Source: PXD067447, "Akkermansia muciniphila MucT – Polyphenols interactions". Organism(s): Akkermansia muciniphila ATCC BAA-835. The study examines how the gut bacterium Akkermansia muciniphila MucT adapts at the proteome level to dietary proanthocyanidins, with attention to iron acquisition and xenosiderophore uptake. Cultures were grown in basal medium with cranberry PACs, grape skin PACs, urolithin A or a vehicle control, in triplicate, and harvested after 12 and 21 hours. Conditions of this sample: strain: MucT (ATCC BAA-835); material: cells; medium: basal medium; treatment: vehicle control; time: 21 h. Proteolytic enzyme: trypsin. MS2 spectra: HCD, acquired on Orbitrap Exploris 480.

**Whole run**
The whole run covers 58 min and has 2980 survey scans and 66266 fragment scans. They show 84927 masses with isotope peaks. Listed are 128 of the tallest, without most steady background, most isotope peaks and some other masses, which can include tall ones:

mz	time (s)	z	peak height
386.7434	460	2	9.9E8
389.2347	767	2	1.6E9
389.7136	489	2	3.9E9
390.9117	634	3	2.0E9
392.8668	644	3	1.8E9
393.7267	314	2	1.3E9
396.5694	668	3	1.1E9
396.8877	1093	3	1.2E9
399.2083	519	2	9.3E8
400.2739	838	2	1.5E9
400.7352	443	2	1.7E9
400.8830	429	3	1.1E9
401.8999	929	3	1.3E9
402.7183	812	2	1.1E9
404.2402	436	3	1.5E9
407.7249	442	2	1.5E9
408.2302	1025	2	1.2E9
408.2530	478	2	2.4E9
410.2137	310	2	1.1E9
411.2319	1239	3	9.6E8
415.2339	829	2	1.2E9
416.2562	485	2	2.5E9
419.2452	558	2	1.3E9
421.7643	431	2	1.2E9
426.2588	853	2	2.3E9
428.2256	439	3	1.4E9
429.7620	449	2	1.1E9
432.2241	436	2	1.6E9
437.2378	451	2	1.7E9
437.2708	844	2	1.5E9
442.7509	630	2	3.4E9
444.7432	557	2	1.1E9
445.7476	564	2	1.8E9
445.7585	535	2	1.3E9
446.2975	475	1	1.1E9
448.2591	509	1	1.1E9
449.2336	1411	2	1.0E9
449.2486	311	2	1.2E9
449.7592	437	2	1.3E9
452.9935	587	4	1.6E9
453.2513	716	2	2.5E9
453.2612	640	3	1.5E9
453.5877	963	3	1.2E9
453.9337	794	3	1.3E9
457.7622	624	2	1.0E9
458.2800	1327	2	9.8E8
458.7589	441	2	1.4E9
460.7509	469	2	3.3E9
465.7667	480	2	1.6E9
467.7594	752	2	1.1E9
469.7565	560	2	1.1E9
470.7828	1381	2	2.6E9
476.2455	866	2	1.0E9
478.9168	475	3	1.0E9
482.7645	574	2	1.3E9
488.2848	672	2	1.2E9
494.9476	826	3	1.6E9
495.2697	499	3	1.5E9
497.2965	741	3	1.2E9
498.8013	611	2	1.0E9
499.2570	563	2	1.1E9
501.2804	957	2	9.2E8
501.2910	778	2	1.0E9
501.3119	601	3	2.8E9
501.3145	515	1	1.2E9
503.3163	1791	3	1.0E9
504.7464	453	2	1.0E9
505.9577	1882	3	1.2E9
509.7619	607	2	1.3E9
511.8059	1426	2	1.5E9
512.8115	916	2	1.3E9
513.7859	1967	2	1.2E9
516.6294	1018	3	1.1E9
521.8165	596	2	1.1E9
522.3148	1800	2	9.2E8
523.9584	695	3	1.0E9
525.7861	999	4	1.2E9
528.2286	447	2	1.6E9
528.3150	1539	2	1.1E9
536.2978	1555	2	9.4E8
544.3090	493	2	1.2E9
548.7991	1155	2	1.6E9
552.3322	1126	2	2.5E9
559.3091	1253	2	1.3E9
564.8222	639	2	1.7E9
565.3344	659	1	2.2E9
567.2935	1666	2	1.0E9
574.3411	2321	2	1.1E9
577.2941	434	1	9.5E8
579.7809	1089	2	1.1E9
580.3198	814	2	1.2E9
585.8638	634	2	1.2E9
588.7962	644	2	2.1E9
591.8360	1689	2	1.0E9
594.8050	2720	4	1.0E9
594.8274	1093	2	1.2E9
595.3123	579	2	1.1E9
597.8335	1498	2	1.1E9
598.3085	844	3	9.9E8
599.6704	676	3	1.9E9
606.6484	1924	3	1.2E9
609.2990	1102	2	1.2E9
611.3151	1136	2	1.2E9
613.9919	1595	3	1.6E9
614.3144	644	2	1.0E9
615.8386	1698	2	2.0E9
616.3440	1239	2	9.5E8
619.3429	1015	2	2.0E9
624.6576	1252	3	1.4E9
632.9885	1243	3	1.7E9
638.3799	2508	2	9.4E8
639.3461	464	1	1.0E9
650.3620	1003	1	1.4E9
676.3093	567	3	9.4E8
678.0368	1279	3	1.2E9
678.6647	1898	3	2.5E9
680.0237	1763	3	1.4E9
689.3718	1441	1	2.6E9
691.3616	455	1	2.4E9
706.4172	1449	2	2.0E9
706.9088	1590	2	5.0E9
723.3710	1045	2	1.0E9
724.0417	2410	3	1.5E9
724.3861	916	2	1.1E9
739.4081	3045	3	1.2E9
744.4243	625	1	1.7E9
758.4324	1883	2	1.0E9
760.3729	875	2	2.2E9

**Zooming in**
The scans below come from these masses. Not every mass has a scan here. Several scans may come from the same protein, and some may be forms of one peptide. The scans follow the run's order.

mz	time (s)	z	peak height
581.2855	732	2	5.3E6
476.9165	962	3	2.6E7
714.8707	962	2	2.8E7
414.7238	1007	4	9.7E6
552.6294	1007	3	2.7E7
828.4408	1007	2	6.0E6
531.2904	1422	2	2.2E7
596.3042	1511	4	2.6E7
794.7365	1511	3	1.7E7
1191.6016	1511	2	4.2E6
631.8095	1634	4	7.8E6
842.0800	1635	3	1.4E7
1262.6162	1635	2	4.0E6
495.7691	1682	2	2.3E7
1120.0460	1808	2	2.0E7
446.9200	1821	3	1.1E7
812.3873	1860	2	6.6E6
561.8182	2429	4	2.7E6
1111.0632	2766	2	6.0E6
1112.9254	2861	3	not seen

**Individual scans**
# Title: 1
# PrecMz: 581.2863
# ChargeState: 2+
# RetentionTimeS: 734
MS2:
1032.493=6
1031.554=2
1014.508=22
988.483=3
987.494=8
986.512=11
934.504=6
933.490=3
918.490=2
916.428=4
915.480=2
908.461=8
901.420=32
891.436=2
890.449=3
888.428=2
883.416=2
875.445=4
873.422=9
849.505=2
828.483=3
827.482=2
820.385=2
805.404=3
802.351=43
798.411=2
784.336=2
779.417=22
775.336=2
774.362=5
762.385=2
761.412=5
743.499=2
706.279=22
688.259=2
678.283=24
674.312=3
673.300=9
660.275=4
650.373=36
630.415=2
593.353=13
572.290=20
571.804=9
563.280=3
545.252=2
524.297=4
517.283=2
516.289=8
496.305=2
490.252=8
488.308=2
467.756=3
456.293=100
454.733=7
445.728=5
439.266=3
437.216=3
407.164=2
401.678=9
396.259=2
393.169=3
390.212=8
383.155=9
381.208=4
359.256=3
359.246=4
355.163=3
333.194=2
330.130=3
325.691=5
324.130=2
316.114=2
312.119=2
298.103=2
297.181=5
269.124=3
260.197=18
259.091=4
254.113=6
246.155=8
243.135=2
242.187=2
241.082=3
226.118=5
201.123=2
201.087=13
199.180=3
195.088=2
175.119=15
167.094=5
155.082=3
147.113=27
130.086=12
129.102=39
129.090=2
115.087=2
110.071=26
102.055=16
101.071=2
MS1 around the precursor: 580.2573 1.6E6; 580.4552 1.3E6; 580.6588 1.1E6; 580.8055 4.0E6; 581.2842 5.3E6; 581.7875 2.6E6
Ion assignments:
175.119 y1
246.155 y2
456.293 y4
593.353 y5
297.181 y5++
650.373 y6
325.691 y6++
779.417 y7
390.212 y7++
908.461 y8
454.733 y8++
490.252 y9++
254.113 b3
383.155 b4
706.279 b7
439.266 y4-NH3
761.412 y7-H2O
762.385 y7-NH3
381.208 y7-H2O++
890.449 y8-H2O
891.436 y8-NH3
445.728 y8-H2O++
393.169 b8-H2O++
155.082 a2
226.118 a3
355.163 a4
678.283 a7
167.094 internal-GH-CO
195.088 internal-GH
201.087 internal-AE
241.082 internal-EE-H2O
259.091 internal-EE
298.103 internal-EEG-H2O
312.119 internal-AEE-H2O
316.114 internal-EEG
324.130 internal-EGH
330.130 internal-AEE
101.071 immonium Q
102.055 immonium E
110.071 immonium H
Peptide call: (pyro)-QAAEEGHPLAR
Match probability: 99%

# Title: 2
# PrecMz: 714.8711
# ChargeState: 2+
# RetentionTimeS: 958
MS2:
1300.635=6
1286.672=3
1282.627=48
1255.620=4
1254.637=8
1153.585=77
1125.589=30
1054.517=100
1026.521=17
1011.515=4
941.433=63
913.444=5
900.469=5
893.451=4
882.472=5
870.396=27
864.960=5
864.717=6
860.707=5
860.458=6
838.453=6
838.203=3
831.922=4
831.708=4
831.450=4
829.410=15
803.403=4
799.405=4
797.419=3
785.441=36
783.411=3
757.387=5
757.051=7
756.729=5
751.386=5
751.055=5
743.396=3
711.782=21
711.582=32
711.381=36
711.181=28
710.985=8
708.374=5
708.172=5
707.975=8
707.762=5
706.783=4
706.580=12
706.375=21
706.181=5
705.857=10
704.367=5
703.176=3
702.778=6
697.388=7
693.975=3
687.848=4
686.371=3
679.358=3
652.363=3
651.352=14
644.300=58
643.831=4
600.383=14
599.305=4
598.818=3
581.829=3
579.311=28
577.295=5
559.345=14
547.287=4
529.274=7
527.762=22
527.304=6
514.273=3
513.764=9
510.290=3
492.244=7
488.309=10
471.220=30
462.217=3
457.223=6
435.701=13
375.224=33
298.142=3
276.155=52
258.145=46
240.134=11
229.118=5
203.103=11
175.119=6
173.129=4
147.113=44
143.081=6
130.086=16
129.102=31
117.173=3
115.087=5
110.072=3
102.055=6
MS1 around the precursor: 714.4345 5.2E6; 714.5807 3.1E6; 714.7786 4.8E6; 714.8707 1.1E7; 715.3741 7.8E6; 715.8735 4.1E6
Ion assignments:
147.113 y1
276.155 y2
375.224 y3
488.309 y4
559.345 y5
785.441 y7
900.469 y8
579.311 y10++
643.831 y11++
679.358 y12++
143.081 b2
529.274 b5
644.300 b6
870.396 b8
435.701 b8++
941.433 b9
471.220 b9++
1054.517 b10
527.762 b10++
1153.585 b11
577.295 b11++
1282.627 b12
129.102 y1-H2O
130.086 y1-NH3
258.145 y2-H2O
462.217 b9-H2O++
115.087 a2
913.444 a9
1026.521 a10
1125.589 a11
1254.637 a12
229.118 internal-VE
298.142 internal-PEA
510.290 internal-PEALV
102.055 immonium E
Peptide call: AAETRDPEALVEK
Match probability: 99%

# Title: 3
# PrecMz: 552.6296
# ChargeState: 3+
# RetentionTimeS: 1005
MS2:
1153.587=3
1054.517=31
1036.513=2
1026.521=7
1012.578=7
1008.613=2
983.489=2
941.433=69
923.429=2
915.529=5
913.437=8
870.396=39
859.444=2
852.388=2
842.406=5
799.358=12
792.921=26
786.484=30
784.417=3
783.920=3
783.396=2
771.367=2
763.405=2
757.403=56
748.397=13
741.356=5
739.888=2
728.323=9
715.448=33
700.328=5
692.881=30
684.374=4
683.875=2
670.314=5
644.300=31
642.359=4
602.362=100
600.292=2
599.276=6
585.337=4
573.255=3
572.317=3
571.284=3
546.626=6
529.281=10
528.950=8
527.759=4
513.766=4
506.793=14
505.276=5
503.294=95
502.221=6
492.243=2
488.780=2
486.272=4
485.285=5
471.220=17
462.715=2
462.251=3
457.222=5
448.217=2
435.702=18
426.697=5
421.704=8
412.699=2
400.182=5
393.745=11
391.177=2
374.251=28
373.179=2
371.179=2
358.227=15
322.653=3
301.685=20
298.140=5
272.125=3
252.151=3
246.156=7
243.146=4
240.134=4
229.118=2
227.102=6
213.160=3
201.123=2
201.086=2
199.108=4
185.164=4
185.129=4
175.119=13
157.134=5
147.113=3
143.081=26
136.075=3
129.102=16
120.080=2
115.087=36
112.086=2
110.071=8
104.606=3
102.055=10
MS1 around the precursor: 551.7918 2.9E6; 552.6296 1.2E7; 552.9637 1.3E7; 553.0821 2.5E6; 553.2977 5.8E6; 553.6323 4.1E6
Relative to scan 2, the neutral mass is about 227.14 Da heavier. Recurring here: scan 2's b6, b8, b8++, b9, b9++, b10, b10++ and b11. Moved by the same mass: that scan's y1 to 374.251 (y3 here), y2 to 503.294 (y4 here), y3 to 602.362 (y5 here), y4 to 715.448 (y6 here), y5 to 786.484 (y7 here).
Ion assignments:
175.119 y1
246.156 y2
374.251 y3
503.294 y4
252.151 y4++
602.362 y5
301.685 y5++
715.448 y6
358.227 y6++
786.484 y7
393.745 y7++
915.529 y8
1012.578 y9
506.793 y9++
642.359 y11++
692.881 y12++
757.403 y13++
792.921 y14++
528.950 y14+++
143.081 b2
272.125 b3
644.300 b6
322.653 b6++
741.356 b7
371.179 b7++
870.396 b8
435.702 b8++
941.433 b9
471.220 b9++
1054.517 b10
527.759 b10++
1153.587 b11
485.285 y4-H2O
486.272 y4-NH3
243.146 y4-H2O++
585.337 y5-NH3
683.875 y12-H2O++
684.374 y12-NH3++
748.397 y13-H2O++
783.920 y14-H2O++
852.388 b8-H2O
426.697 b8-H2O++
923.429 b9-H2O
1036.513 b10-H2O
115.087 a2
842.406 a8
913.437 a9
1026.521 a10
546.626 precursor-H2O+++
157.134 internal-AL-CO
185.129 internal-AL
185.164 internal-LV-CO
199.108 internal-PE-CO
201.086 internal-AE
201.123 internal-VE-CO
213.160 internal-LV
227.102 internal-PE
229.118 internal-VE
298.140 internal-PEA
102.055 immonium E
112.086 immonium R-NH3
529.281 y14+++ 13C
784.417 y14-H2O++ 13C
Peptide call: AAETRDPEALVEKAR
Match probability: 99%

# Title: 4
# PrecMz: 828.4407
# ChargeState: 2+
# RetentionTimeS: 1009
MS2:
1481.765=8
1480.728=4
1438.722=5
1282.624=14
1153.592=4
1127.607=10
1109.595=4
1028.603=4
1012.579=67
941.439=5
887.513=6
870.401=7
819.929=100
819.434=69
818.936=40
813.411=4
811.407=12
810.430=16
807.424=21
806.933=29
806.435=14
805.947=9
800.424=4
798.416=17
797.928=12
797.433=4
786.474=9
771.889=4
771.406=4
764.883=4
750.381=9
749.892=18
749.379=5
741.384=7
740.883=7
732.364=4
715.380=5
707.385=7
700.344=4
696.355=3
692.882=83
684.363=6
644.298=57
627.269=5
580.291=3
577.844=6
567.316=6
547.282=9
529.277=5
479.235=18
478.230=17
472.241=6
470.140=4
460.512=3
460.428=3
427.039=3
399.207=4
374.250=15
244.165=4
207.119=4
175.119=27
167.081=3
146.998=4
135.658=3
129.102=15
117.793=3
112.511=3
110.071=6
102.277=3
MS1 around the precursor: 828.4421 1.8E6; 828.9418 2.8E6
The same neutral mass as scan 3, in a different charge state and at about the same time. The peaks in common include scan 3's b8, b9, b11, y1, y3, y7, y9 and y12++.
Ion assignments:
175.119 y1
374.250 y3
786.474 y7
1012.579 y9
1127.607 y10
692.882 y12++
529.277 b5
644.298 b6
870.401 b8
941.439 b9
1153.592 b11
1282.624 b12
1481.765 b14
741.384 b14++
1109.595 y10-H2O
684.363 y12-NH3++
627.269 b6-NH3
732.364 b14-H2O++
819.434 precursor-H2O++
819.929 precursor-NH3++
Peptide call: AAETRDPEALVEKAR
Match probability: 99%

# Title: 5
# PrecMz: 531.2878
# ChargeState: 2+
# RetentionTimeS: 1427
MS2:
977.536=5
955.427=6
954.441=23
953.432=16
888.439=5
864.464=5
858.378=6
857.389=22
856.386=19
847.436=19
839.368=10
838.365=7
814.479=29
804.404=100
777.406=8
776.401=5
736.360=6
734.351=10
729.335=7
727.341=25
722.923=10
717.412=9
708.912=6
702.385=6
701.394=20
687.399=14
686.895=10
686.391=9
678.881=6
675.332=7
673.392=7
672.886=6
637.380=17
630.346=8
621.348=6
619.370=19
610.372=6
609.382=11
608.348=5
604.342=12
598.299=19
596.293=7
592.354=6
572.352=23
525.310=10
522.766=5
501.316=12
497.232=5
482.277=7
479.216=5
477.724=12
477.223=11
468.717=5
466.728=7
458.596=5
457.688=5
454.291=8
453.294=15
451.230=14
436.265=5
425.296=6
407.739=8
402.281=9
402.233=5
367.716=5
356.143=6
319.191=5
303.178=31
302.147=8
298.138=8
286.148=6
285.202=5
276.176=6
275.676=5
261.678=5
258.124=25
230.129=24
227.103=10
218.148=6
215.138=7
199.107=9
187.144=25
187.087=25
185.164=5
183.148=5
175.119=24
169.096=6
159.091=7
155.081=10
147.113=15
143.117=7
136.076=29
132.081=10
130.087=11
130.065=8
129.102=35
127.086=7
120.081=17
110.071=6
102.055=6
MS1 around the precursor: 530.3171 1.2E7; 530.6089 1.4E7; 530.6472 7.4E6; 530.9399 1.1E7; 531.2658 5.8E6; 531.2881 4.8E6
Ion assignments:
147.113 y1
218.148 y2
734.351 y6
847.436 y7
215.138 b2
129.102 y1-H2O
130.087 y1-NH3
302.147 y5-NH3++
187.144 a2
522.766 precursor-NH3++
Peptide call: TLLNDC(pam)LAK
Match probability: 35%

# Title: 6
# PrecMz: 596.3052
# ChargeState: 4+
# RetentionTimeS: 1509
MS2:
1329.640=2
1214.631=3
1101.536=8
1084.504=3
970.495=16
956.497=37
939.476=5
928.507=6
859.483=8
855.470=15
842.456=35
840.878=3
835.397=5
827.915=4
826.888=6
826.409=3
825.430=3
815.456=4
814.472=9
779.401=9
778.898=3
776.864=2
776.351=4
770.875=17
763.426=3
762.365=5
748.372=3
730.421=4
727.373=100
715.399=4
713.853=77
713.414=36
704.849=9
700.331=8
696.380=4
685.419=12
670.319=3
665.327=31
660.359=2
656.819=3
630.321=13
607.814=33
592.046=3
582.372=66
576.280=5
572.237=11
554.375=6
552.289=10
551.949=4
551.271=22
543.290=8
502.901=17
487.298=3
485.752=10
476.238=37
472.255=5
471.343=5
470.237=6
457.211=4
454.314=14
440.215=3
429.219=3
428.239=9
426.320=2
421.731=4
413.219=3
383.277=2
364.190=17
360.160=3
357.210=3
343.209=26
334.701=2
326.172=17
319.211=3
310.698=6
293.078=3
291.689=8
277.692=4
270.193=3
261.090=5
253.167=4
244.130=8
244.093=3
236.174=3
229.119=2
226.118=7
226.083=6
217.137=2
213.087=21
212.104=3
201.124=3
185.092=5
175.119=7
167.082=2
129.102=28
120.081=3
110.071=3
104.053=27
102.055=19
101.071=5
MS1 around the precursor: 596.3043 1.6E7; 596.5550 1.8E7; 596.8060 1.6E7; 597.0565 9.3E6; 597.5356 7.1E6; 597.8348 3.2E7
Ion assignments:
175.119 y1
343.209 y3
472.255 y4
543.290 y5
630.321 y6
727.373 y7
364.190 y7++
855.470 y8
428.239 y8++
970.495 y9
485.752 y9++
1101.536 y10
551.271 y10++
1214.631 y11
607.814 y11++
1329.640 y12
665.327 y12++
713.853 y13++
476.238 y13+++
770.875 y14++
835.397 y15++
270.193 b2
383.277 b3
454.314 b4
582.372 b5
291.689 b5++
713.414 b6
357.210 b6++
842.456 b7
421.731 b7++
956.497 b8
1084.504 y10-NH3
656.819 y12-NH3++
704.849 y13-H2O++
762.365 y14-NH3++
826.888 y15-NH3++
253.167 b2-NH3
696.380 b6-NH3
825.430 b7-NH3
413.219 b7-NH3++
939.476 b8-NH3
470.237 b8-NH3++
576.280 b10-NH3++
426.320 a4
554.375 a5
685.419 a6
928.507 a8
592.046 precursor-NH3++++
167.082 internal-PS-H2O
185.092 internal-PS
201.124 internal-DL-CO
212.104 internal-NP
213.087 internal-PD
226.083 internal-EN-H2O
229.119 internal-DL
244.093 internal-EN
244.130 internal-DK
261.090 internal-ME
326.172 internal-PDL
360.160 internal-DLM
440.215 internal-NPDL
457.211 internal-PDLM
572.237 internal-PDLMD
700.331 internal-PDLMDK
101.071 immonium Q
102.055 immonium E
104.053 immonium M
Peptide call: LRLAQMENPDLMDKPSAEPAR
Match probability: 99%

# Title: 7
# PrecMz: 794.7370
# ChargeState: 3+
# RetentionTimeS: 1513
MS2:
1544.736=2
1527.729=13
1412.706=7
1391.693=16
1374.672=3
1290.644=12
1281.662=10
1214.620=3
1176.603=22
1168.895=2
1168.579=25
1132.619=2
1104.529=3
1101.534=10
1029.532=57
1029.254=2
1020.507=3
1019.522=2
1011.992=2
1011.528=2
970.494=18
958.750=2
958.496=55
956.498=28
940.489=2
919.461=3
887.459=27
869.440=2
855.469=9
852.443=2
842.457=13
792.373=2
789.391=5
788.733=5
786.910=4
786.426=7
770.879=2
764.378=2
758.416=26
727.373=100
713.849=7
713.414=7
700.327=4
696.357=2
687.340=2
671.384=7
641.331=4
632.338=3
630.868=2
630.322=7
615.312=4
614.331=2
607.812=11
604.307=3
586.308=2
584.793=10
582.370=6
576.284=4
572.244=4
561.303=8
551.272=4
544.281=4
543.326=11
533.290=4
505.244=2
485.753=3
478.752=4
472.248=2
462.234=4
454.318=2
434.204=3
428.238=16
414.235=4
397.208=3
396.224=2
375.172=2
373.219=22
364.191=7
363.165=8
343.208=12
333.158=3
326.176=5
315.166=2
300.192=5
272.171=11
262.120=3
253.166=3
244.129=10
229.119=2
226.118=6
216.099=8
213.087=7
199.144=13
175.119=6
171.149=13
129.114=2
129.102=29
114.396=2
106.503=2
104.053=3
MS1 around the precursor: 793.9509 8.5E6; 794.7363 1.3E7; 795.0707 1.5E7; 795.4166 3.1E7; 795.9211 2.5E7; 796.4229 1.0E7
The same neutral mass as scan 6, in a different charge state and at about the same time. Recurring here: scan 6's y9, y9++, y10, y10++, y11, y11++, y13++ and y14++.
Ion assignments:
175.119 y1
343.208 y3
472.248 y4
630.322 y6
727.373 y7
364.191 y7++
855.469 y8
428.238 y8++
970.494 y9
485.753 y9++
1101.534 y10
551.272 y10++
1214.620 y11
607.812 y11++
713.849 y13++
770.879 y14++
454.318 b4
582.370 b5
713.414 b6
842.457 b7
956.498 b8
478.752 b8++
1168.579 b10
584.793 b10++
1281.662 b11
641.331 b11++
1412.706 b12
1527.729 b13
764.378 b13++
1020.507 b18++
1104.529 b20++
253.166 b2-NH3
576.284 b10-NH3++
632.338 b11-H2O++
1011.992 b18-NH3++
788.733 precursor-H2O+++
213.087 internal-PD
229.119 internal-DL
244.129 internal-DK
375.172 internal-MDK
104.053 immonium M
129.114 immonium R
Peptide call: LRLAQMENPDLMDKPSAEPAR
Match probability: 99%
Looks chimeric with: VVTNFAAESQGITPR/2 at m/z 795.41, with b2 199.144, y2 272.171, b3 300.192, y3 373.219, b4 414.235, y5 543.326, b5 561.303, y6 671.384, y7 758.416, y8 887.459, y9 958.496, y10 1029.532, y11 1176.603, y12 1290.644, y13 1391.693

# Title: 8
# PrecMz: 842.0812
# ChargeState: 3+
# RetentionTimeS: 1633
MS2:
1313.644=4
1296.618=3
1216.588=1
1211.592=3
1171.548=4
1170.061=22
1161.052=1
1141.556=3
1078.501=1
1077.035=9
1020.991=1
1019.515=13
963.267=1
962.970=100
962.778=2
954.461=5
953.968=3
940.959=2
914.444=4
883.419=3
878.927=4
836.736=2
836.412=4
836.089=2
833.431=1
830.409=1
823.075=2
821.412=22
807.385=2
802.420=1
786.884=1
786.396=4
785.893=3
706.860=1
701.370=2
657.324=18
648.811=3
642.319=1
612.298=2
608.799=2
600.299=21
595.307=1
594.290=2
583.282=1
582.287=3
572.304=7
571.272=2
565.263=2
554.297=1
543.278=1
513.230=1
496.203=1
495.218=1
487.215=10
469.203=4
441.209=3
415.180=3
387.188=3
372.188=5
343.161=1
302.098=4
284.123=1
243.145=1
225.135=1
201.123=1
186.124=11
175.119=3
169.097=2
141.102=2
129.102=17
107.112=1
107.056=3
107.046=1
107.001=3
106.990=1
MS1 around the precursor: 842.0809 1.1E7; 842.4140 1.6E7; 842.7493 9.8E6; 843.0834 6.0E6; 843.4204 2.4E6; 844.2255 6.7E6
Ion assignments:
175.119 y1
701.370 y6
802.420 y7
1216.588 y10
608.799 y10++
1313.644 y11
657.324 y11++
706.860 y12++
785.893 y14++
821.412 y15++
878.927 y16++
914.444 y17++
962.970 y18++
1019.515 y19++
1077.035 y20++
1141.556 y21++
1170.061 y22++
823.075 y23+++
186.124 b2
243.145 b3
372.188 b4
487.215 b5
600.299 b6
883.419 b9
954.461 b10
1211.592 b13
1296.618 y11-NH3
648.811 y11-NH3++
953.968 y18-H2O++
1161.052 y22-H2O++
169.097 b2-NH3
225.135 b3-H2O
469.203 b5-H2O
582.287 b6-H2O
572.304 a6
836.412 precursor-NH3+++
201.123 internal-TV
284.123 internal-PAD
302.098 internal-GED
343.161 internal-TPSG
415.180 internal-PWM
513.230 internal-PADAGT
786.396 y14++ 13C
Peptide call: GKGEDIPADAGTVPPWMTPSGRER
Match probability: 99%

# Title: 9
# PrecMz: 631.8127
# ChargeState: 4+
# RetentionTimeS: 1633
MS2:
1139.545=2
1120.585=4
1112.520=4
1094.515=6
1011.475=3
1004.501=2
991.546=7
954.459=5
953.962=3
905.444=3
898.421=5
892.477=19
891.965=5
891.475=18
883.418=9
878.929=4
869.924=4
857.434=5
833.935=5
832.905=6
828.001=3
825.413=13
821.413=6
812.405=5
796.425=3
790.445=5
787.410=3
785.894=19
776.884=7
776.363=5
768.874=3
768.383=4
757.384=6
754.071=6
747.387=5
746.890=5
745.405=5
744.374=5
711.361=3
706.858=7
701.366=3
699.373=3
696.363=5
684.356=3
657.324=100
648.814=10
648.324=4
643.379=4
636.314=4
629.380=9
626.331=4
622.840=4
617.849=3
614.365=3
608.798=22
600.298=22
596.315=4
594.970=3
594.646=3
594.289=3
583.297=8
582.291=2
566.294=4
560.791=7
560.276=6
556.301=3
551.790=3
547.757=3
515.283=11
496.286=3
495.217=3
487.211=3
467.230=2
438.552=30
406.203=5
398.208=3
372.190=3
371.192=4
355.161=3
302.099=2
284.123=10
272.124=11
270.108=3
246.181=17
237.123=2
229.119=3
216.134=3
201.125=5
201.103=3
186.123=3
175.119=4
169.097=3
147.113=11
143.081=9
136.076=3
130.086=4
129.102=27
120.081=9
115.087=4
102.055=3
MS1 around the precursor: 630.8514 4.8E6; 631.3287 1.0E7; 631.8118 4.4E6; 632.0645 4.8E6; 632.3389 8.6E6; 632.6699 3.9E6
The same neutral mass as scan 8, at another charge and at about the same time. The peaks in common include that scan's y1, y6, y10++, y11++, y12++, y14++, y15++ and y16++.
Ion assignments:
175.119 y1
701.366 y6
467.230 y8++
560.276 y9++
608.798 y10++
406.203 y10+++
657.324 y11++
438.552 y11+++
706.858 y12++
757.384 y13++
785.894 y14++
821.413 y15++
878.929 y16++
186.123 b2
372.190 b4
487.211 b5
600.298 b6
768.383 b8
883.418 b9
954.459 b10
1011.475 b11
1112.520 b12
648.324 y11-H2O++
648.814 y11-NH3++
776.884 y14-H2O++
812.405 y15-H2O++
869.924 y16-H2O++
905.444 y17-H2O++
953.962 y18-H2O++
169.097 b2-NH3
355.161 b4-NH3
582.291 b6-H2O
1094.515 b12-H2O
547.757 b12-H2O++
201.125 internal-TV
284.123 internal-PAD
302.099 internal-GED
102.055 immonium E
Peptide call: GKGEDIPADAGTVPPWMTPSGRER
Match probability: 99%
Looks chimeric with: IDGNKESLFTFKPGDVK/3 at m/z 632.34, with y1 147.113, b2 229.119, y2 246.181, y5 515.283, y6 643.379, y7 790.445, b8 857.434, b9 1004.501

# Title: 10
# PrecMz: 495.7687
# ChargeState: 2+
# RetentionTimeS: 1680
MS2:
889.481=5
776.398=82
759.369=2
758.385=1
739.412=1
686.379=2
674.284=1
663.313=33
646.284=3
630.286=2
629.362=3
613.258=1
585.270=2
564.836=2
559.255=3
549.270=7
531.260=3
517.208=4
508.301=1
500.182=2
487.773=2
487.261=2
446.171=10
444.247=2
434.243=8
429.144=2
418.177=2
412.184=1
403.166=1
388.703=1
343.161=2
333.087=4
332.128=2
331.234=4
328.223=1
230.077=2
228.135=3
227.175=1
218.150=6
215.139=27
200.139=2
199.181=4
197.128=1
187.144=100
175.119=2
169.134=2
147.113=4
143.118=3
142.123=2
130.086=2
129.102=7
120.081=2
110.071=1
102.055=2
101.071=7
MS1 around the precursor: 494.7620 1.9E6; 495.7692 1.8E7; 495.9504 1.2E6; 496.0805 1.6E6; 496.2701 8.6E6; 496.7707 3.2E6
Ion assignments:
147.113 y1
218.150 y2
331.234 y3
434.243 y4
549.270 y5
663.313 y6
776.398 y7
388.703 y7++
889.481 y8
215.139 b2
328.223 b3
129.102 y1-H2O
130.086 y1-NH3
200.139 y2-H2O
531.260 y5-H2O
646.284 y6-NH3
758.385 y7-H2O
759.369 y7-NH3
197.128 b2-H2O
187.144 a2
199.181 internal-LL-CO
227.175 internal-LL
228.135 internal-LN
230.077 internal-ND
332.128 internal-DCL
333.087 internal-NDC
343.161 internal-LND
403.166 internal-DCLA
446.171 internal-LNDC
Peptide call: TLLNDCLAK
Match probability: 99%

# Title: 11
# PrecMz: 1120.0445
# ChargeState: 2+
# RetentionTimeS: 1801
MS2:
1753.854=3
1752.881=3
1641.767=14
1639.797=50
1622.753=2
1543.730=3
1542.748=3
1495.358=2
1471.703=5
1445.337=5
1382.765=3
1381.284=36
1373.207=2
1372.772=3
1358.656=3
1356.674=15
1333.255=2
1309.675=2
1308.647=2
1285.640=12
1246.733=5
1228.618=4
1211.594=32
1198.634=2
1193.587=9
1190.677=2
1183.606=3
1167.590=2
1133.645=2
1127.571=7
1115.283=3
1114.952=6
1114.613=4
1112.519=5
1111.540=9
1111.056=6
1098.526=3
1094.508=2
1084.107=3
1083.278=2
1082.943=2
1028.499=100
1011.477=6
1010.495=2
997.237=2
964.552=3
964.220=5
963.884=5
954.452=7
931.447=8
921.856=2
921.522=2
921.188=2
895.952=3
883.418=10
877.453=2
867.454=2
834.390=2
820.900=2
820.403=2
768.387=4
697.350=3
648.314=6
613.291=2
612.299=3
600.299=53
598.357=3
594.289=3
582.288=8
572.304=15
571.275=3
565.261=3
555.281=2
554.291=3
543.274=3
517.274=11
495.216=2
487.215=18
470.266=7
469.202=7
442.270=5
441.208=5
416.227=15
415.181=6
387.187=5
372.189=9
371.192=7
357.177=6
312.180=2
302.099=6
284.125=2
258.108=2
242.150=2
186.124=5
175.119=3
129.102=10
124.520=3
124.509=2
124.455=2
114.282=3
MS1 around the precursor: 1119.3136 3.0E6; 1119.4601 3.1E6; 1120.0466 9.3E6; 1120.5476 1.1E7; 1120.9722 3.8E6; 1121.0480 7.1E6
Against scan 9, the neutral mass is about 285.15 Da lighter. The peaks in common include that scan's b5, b6, b8, b9, b10, b11, b12 and y1. Moved by the same mass: scan 9's y6 to 416.227 (y4 here).
Ion assignments:
175.119 y1
416.227 y4
517.274 y5
648.314 y6
834.390 y7
931.447 y8
1028.499 y9
1127.571 y10
1228.618 y11
1285.640 y12
1356.674 y13
1471.703 y14
1542.748 y15
1639.797 y16
820.403 y16++
1752.881 y17
186.124 b2
372.189 b4
487.215 b5
600.299 b6
697.350 b7
768.387 b8
883.418 b9
954.452 b10
1011.477 b11
1112.519 b12
1211.594 b13
1308.647 b14
1010.495 y9-H2O
1622.753 y16-NH3
469.202 b5-H2O
582.288 b6-H2O
1094.508 b12-H2O
1193.587 b13-H2O
572.304 a6
1111.540 precursor-NH3++
258.108 internal-ADA
284.125 internal-PAD
302.099 internal-GED
415.181 internal-PWM
820.900 y16++ 13C
Peptide call: GKGEDIPADAGTVPPWMTPSGR
Match probability: 99%

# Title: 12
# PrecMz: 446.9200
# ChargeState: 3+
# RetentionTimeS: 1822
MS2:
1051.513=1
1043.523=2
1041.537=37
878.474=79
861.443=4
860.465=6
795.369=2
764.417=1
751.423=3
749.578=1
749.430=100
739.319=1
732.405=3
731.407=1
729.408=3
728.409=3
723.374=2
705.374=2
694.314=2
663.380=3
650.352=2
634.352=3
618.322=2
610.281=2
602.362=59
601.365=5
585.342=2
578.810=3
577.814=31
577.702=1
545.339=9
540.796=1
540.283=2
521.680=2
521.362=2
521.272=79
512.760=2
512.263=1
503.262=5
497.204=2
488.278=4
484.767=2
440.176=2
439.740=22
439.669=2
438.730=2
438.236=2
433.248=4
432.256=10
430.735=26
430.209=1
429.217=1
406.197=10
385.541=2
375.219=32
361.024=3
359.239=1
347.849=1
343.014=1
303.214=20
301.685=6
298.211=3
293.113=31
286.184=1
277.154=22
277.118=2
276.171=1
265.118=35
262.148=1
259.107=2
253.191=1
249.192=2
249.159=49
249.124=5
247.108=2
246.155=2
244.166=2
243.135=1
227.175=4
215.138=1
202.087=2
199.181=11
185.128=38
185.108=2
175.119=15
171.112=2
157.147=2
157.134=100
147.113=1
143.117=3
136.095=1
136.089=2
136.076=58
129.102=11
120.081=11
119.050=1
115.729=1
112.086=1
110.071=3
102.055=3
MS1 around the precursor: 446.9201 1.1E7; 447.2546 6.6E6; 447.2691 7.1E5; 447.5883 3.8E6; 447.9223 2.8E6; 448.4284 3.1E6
Ion assignments:
175.119 y1
303.214 y2
432.256 y3
545.339 y4
602.362 y5
301.685 y5++
749.430 y6
375.219 y6++
878.474 y7
439.740 y7++
1041.537 y8
521.272 y8++
347.849 y8+++
577.814 y9++
634.352 y10++
185.128 b2
298.211 b3
286.184 y2-NH3
732.405 y6-NH3
860.465 y7-H2O
861.443 y7-NH3
430.735 y7-H2O++
512.263 y8-H2O++
512.760 y8-NH3++
157.134 a2
143.117 internal-GL-CO
171.112 internal-GL
199.181 internal-LI-CO
215.138 internal-LE-CO
227.175 internal-LI
243.135 internal-LE
249.124 internal-EF-CO
249.159 internal-IY-CO
259.107 internal-EF-H2O
265.118 internal-YE-CO
277.118 internal-EF
277.154 internal-IY
293.113 internal-YE
406.197 internal-IYE
497.204 internal-YEFG
102.055 immonium E
112.086 immonium R-NH3
120.081 immonium F
136.076 immonium Y
Peptide call: ALIYEFGLEKR
Match probability: 99%

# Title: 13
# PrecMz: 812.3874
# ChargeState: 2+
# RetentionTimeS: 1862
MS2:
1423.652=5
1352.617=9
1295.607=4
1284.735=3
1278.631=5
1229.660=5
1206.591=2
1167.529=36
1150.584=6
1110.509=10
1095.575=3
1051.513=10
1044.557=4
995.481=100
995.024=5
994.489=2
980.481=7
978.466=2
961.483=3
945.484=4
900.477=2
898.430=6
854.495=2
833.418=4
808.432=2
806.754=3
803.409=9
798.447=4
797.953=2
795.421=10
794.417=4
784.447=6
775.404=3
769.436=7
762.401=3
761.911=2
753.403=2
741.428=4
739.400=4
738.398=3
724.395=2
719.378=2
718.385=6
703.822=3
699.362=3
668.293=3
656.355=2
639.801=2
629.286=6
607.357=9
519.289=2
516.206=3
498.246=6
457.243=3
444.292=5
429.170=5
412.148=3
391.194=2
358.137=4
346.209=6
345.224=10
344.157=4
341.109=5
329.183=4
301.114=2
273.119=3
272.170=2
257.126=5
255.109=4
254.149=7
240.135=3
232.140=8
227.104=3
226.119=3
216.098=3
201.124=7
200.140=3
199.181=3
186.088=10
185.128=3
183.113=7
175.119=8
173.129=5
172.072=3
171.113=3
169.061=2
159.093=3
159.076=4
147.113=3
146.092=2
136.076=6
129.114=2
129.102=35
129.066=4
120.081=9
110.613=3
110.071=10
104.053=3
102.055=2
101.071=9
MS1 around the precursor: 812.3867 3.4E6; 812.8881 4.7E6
Ion assignments:
175.119 y1
232.140 y2
345.224 y3
444.292 y4
607.357 y5
738.398 y6
795.421 y7
898.430 y8
995.481 y9
498.246 y9++
1110.509 y10
1167.529 y11
1352.617 y13
1423.652 y14
201.124 b2
329.183 b4
457.243 b5
629.286 b7
668.293 y13-NH3++
703.822 y14-NH3++
183.113 b2-H2O
254.149 b3-H2O
173.129 a2
129.066 internal-AG
159.076 internal-SA
171.113 internal-LG
186.088 internal-GQ
216.098 internal-SAG
257.126 internal-AGQ
301.114 internal-QGD
344.157 internal-SAGQ
358.137 internal-GQGD
101.071 immonium Q
104.053 immonium M
129.114 immonium R
136.076 immonium Y
Peptide call: LSAGQGDPCGMYVLGR
Match probability: 99%
Looks chimeric with: GNTFAQIKTEDKDGYNAIQVAFDAQKESR/4 at m/z 811.90, with b2 172.072, b3 273.119, y3 391.194, y4 519.289, y6 718.385, y7 833.418, y8 980.481, y9 1051.513, y10 1150.584

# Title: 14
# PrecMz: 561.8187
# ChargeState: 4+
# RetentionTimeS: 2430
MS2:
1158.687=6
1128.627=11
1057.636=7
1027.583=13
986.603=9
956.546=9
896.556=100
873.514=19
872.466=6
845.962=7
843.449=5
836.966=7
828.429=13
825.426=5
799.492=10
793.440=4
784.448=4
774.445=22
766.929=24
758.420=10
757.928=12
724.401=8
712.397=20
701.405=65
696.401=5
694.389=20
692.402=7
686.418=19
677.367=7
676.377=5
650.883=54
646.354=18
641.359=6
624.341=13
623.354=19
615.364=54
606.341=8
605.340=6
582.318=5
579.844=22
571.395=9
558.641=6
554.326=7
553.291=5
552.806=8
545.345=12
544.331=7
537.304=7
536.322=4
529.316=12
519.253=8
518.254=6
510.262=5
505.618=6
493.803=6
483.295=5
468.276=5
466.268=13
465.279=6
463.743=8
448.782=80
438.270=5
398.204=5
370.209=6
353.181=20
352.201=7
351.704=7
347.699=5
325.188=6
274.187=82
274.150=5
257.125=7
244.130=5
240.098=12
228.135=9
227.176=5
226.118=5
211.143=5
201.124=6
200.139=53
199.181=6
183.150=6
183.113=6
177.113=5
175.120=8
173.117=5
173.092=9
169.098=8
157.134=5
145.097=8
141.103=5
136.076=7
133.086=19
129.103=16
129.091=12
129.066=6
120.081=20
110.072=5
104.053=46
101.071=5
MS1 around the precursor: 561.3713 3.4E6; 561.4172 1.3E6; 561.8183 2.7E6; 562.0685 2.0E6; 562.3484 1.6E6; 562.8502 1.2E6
Ion assignments:
175.120 y1
274.187 y2
518.254 y4
646.354 y5
774.445 y6
873.514 y7
986.603 y8
493.803 y8++
1057.636 y9
529.316 y9++
1158.687 y10
579.844 y10++
615.364 y11++
650.883 y12++
701.405 y13++
766.929 y14++
845.962 y16++
257.125 b2
370.209 b3
483.295 b4
554.326 b5
641.359 b6
712.397 b7
843.449 b8
692.402 y13-H2O++
757.928 y14-H2O++
758.420 y14-NH3++
793.440 y15-H2O++
836.966 y16-H2O++
872.466 y17-H2O++
240.098 b2-NH3
352.201 b3-H2O
353.181 b3-NH3
465.279 b4-H2O
466.268 b4-NH3
536.322 b5-H2O
537.304 b5-NH3
623.354 b6-H2O
624.341 b6-NH3
694.389 b7-H2O
825.426 b8-H2O
101.071 a1
145.097 internal-TA-CO
173.092 internal-TA
199.181 internal-LL-CO
226.118 internal-TAA-H2O
227.176 internal-LL
244.130 internal-TAA
104.053 immonium M
Peptide call: QQLLASAMTAATALVKKEDVR
Match probability: 99%
Looks chimeric with: NIPLDLGLLR/2 at m/z 562.35, with b2 228.135, b3 325.188, b4 438.270, y5 571.395, y6 686.418, y8 896.556

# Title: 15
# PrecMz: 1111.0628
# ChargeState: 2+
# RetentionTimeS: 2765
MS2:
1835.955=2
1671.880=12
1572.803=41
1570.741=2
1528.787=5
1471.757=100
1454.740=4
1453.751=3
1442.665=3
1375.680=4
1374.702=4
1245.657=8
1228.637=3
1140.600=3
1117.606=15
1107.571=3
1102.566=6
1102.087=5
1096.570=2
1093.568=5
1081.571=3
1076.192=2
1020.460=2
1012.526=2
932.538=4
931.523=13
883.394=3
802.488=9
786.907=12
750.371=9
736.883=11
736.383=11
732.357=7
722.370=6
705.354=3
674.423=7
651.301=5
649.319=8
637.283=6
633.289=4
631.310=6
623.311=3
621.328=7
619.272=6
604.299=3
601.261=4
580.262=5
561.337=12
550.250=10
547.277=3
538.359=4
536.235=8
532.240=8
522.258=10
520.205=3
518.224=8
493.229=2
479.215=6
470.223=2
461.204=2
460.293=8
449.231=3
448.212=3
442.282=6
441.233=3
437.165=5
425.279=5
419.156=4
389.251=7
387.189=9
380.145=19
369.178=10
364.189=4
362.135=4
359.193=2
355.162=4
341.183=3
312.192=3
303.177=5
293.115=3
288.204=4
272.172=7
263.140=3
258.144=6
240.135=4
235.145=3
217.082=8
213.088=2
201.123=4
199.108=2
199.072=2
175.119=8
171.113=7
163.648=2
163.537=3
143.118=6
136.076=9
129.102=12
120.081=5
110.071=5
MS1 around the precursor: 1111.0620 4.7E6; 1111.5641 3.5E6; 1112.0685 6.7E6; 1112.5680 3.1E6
Ion assignments:
175.119 y1
288.204 y2
389.251 y3
460.293 y4
561.337 y5
674.423 y6
802.488 y7
931.523 y8
1117.606 y9
1245.657 y10
1374.702 y11
1471.757 y12
736.383 y12++
1572.803 y13
786.907 y13++
1671.880 y14
171.113 b2
258.144 b3
387.189 b4
550.250 b5
649.319 b6
750.371 b7
442.282 y4-H2O
1228.637 y10-NH3
1453.751 y12-H2O
1454.740 y12-NH3
240.135 b3-H2O
369.178 b4-H2O
532.240 b5-H2O
631.310 b6-H2O
732.357 b7-H2O
143.118 a2
359.193 a4
522.258 a5
621.328 a6
722.370 a7
1102.566 precursor-NH3++
199.072 internal-SE-H2O
199.108 internal-TP
201.123 internal-IS
217.082 internal-SE
235.145 internal-YV-CO
263.140 internal-YV
293.115 internal-EY
355.162 internal-PEQ
362.135 internal-SEY-H2O
364.189 internal-YVT
380.145 internal-SEY
479.215 internal-SEYV
493.229 internal-ISEY
136.076 immonium Y
736.883 y12++ 13C
Peptide call: GISEYVTPEQWEQLTATLR
Match probability: 99%

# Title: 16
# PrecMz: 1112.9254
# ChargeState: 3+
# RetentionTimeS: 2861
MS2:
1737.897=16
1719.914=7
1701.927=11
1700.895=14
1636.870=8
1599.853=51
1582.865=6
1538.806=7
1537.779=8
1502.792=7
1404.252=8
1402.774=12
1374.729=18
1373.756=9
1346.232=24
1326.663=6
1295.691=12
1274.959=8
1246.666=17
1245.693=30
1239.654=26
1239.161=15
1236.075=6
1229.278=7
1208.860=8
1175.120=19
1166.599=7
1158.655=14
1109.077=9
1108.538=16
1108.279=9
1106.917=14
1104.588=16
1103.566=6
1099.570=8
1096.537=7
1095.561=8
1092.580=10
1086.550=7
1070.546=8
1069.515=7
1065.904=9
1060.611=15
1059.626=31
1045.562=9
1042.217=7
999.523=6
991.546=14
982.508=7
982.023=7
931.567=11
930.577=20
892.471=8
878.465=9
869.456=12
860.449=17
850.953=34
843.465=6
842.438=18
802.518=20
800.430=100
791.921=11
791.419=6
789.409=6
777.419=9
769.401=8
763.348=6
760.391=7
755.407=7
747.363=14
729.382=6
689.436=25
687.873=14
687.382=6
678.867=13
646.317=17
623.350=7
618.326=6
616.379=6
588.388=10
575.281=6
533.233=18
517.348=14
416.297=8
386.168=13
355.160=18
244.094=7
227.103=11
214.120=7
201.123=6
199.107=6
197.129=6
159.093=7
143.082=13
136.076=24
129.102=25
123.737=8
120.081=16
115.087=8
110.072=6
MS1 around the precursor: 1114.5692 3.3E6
Ion assignments:
416.297 y3
517.348 y4
588.388 y5
689.436 y6
802.518 y7
930.577 y8
1059.626 y9
1373.756 y11
687.382 y11++
1502.792 y12
1599.853 y13
800.430 y13++
1700.895 y14
850.953 y14++
982.023 y16++
1175.120 y20++
1239.161 y21++
1295.691 y22++
1346.232 y23++
1402.774 y24++
143.082 b2
214.120 b3
386.168 b5
533.233 b6
646.317 b7
747.363 b8
860.449 b9
1045.562 b11
1158.655 b12
1245.693 b13
623.350 b13++
1374.729 b14
687.873 b14++
1537.779 b15
769.401 b15++
1636.870 b16
1737.897 b17
869.456 b17++
982.508 b19++
129.102 y1-H2O
791.419 y13-H2O++
791.921 y13-NH3++
1166.599 y20-NH3++
842.438 b9-H2O
678.867 b14-H2O++
760.391 b15-H2O++
1719.914 b17-H2O
115.087 a2
618.326 a7
1106.917 precursor-H2O+++
199.107 internal-TP
201.123 internal-IS
227.103 internal-PE
244.094 internal-AGD
355.160 internal-PEQ
120.081 immonium F
136.076 immonium Y
159.093 immonium W
1239.654 y21++ 13C
Peptide call: AAAGDFITLKGISEYVTPEQWEQLTATLRK
Match probability: 99%

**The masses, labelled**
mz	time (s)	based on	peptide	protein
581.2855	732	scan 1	(pyro)-QAAEEGHPLAR	Sel1 domain protein repeat-containing protein (B2UPU2)
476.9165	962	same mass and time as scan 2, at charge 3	AAETRDPEALVEK	Sel1 domain protein repeat-containing protein (B2UPU2)
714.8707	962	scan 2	AAETRDPEALVEK	Sel1 domain protein repeat-containing protein (B2UPU2)
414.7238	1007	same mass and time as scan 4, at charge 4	AAETRDPEALVEKAR	Sel1 domain protein repeat-containing protein (B2UPU2)
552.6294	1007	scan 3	AAETRDPEALVEKAR	Sel1 domain protein repeat-containing protein (B2UPU2)
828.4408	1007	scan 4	AAETRDPEALVEKAR	Sel1 domain protein repeat-containing protein (B2UPU2)
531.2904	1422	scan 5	TLLNDC(pam)LAK (only a guess)	Sel1 domain protein repeat-containing protein (B2UPU2), if the peptide is right
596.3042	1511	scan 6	LRLAQMENPDLMDKPSAEPAR	Sel1 domain protein repeat-containing protein (B2UPU2)
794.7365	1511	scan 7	LRLAQMENPDLMDKPSAEPAR	Sel1 domain protein repeat-containing protein (B2UPU2)
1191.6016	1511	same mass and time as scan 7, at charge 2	LRLAQMENPDLMDKPSAEPAR	Sel1 domain protein repeat-containing protein (B2UPU2)
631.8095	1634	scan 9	GKGEDIPADAGTVPPWMTPSGRER	Sel1 domain protein repeat-containing protein (B2UPU2)
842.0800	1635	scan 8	GKGEDIPADAGTVPPWMTPSGRER	Sel1 domain protein repeat-containing protein (B2UPU2)
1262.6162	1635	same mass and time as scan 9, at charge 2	GKGEDIPADAGTVPPWMTPSGRER	Sel1 domain protein repeat-containing protein (B2UPU2)
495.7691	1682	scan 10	TLLNDCLAK	Sel1 domain protein repeat-containing protein (B2UPU2)
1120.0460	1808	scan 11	GKGEDIPADAGTVPPWMTPSGR	Sel1 domain protein repeat-containing protein (B2UPU2)
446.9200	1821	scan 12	ALIYEFGLEKR	Sel1 domain protein repeat-containing protein (B2UPU2)
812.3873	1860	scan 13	LSAGQGDPCGMYVLGR	Sel1 domain protein repeat-containing protein (B2UPU2)
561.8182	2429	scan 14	QQLLASAMTAATALVKKEDVR	Sel1 domain protein repeat-containing protein (B2UPU2)
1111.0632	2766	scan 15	GISEYVTPEQWEQLTATLR	Sel1 domain protein repeat-containing protein (B2UPU2)
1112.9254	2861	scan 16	AAAGDFITLKGISEYVTPEQWEQLTATLRK	Sel1 domain protein repeat-containing protein (B2UPU2)

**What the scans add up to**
- Scans 1, 2, 3, 4, 6, 7, 8, 9, 10, 11, 12, 13, 14, 15 and 16: 12 peptides of Sel1 domain protein repeat-containing protein (Amuc_2163, B2UPU2). These scans cover residues 430-500, 537-563, 664-687, 736-756 and 785-799 of its 920 residues. Scan 5 may belong here too.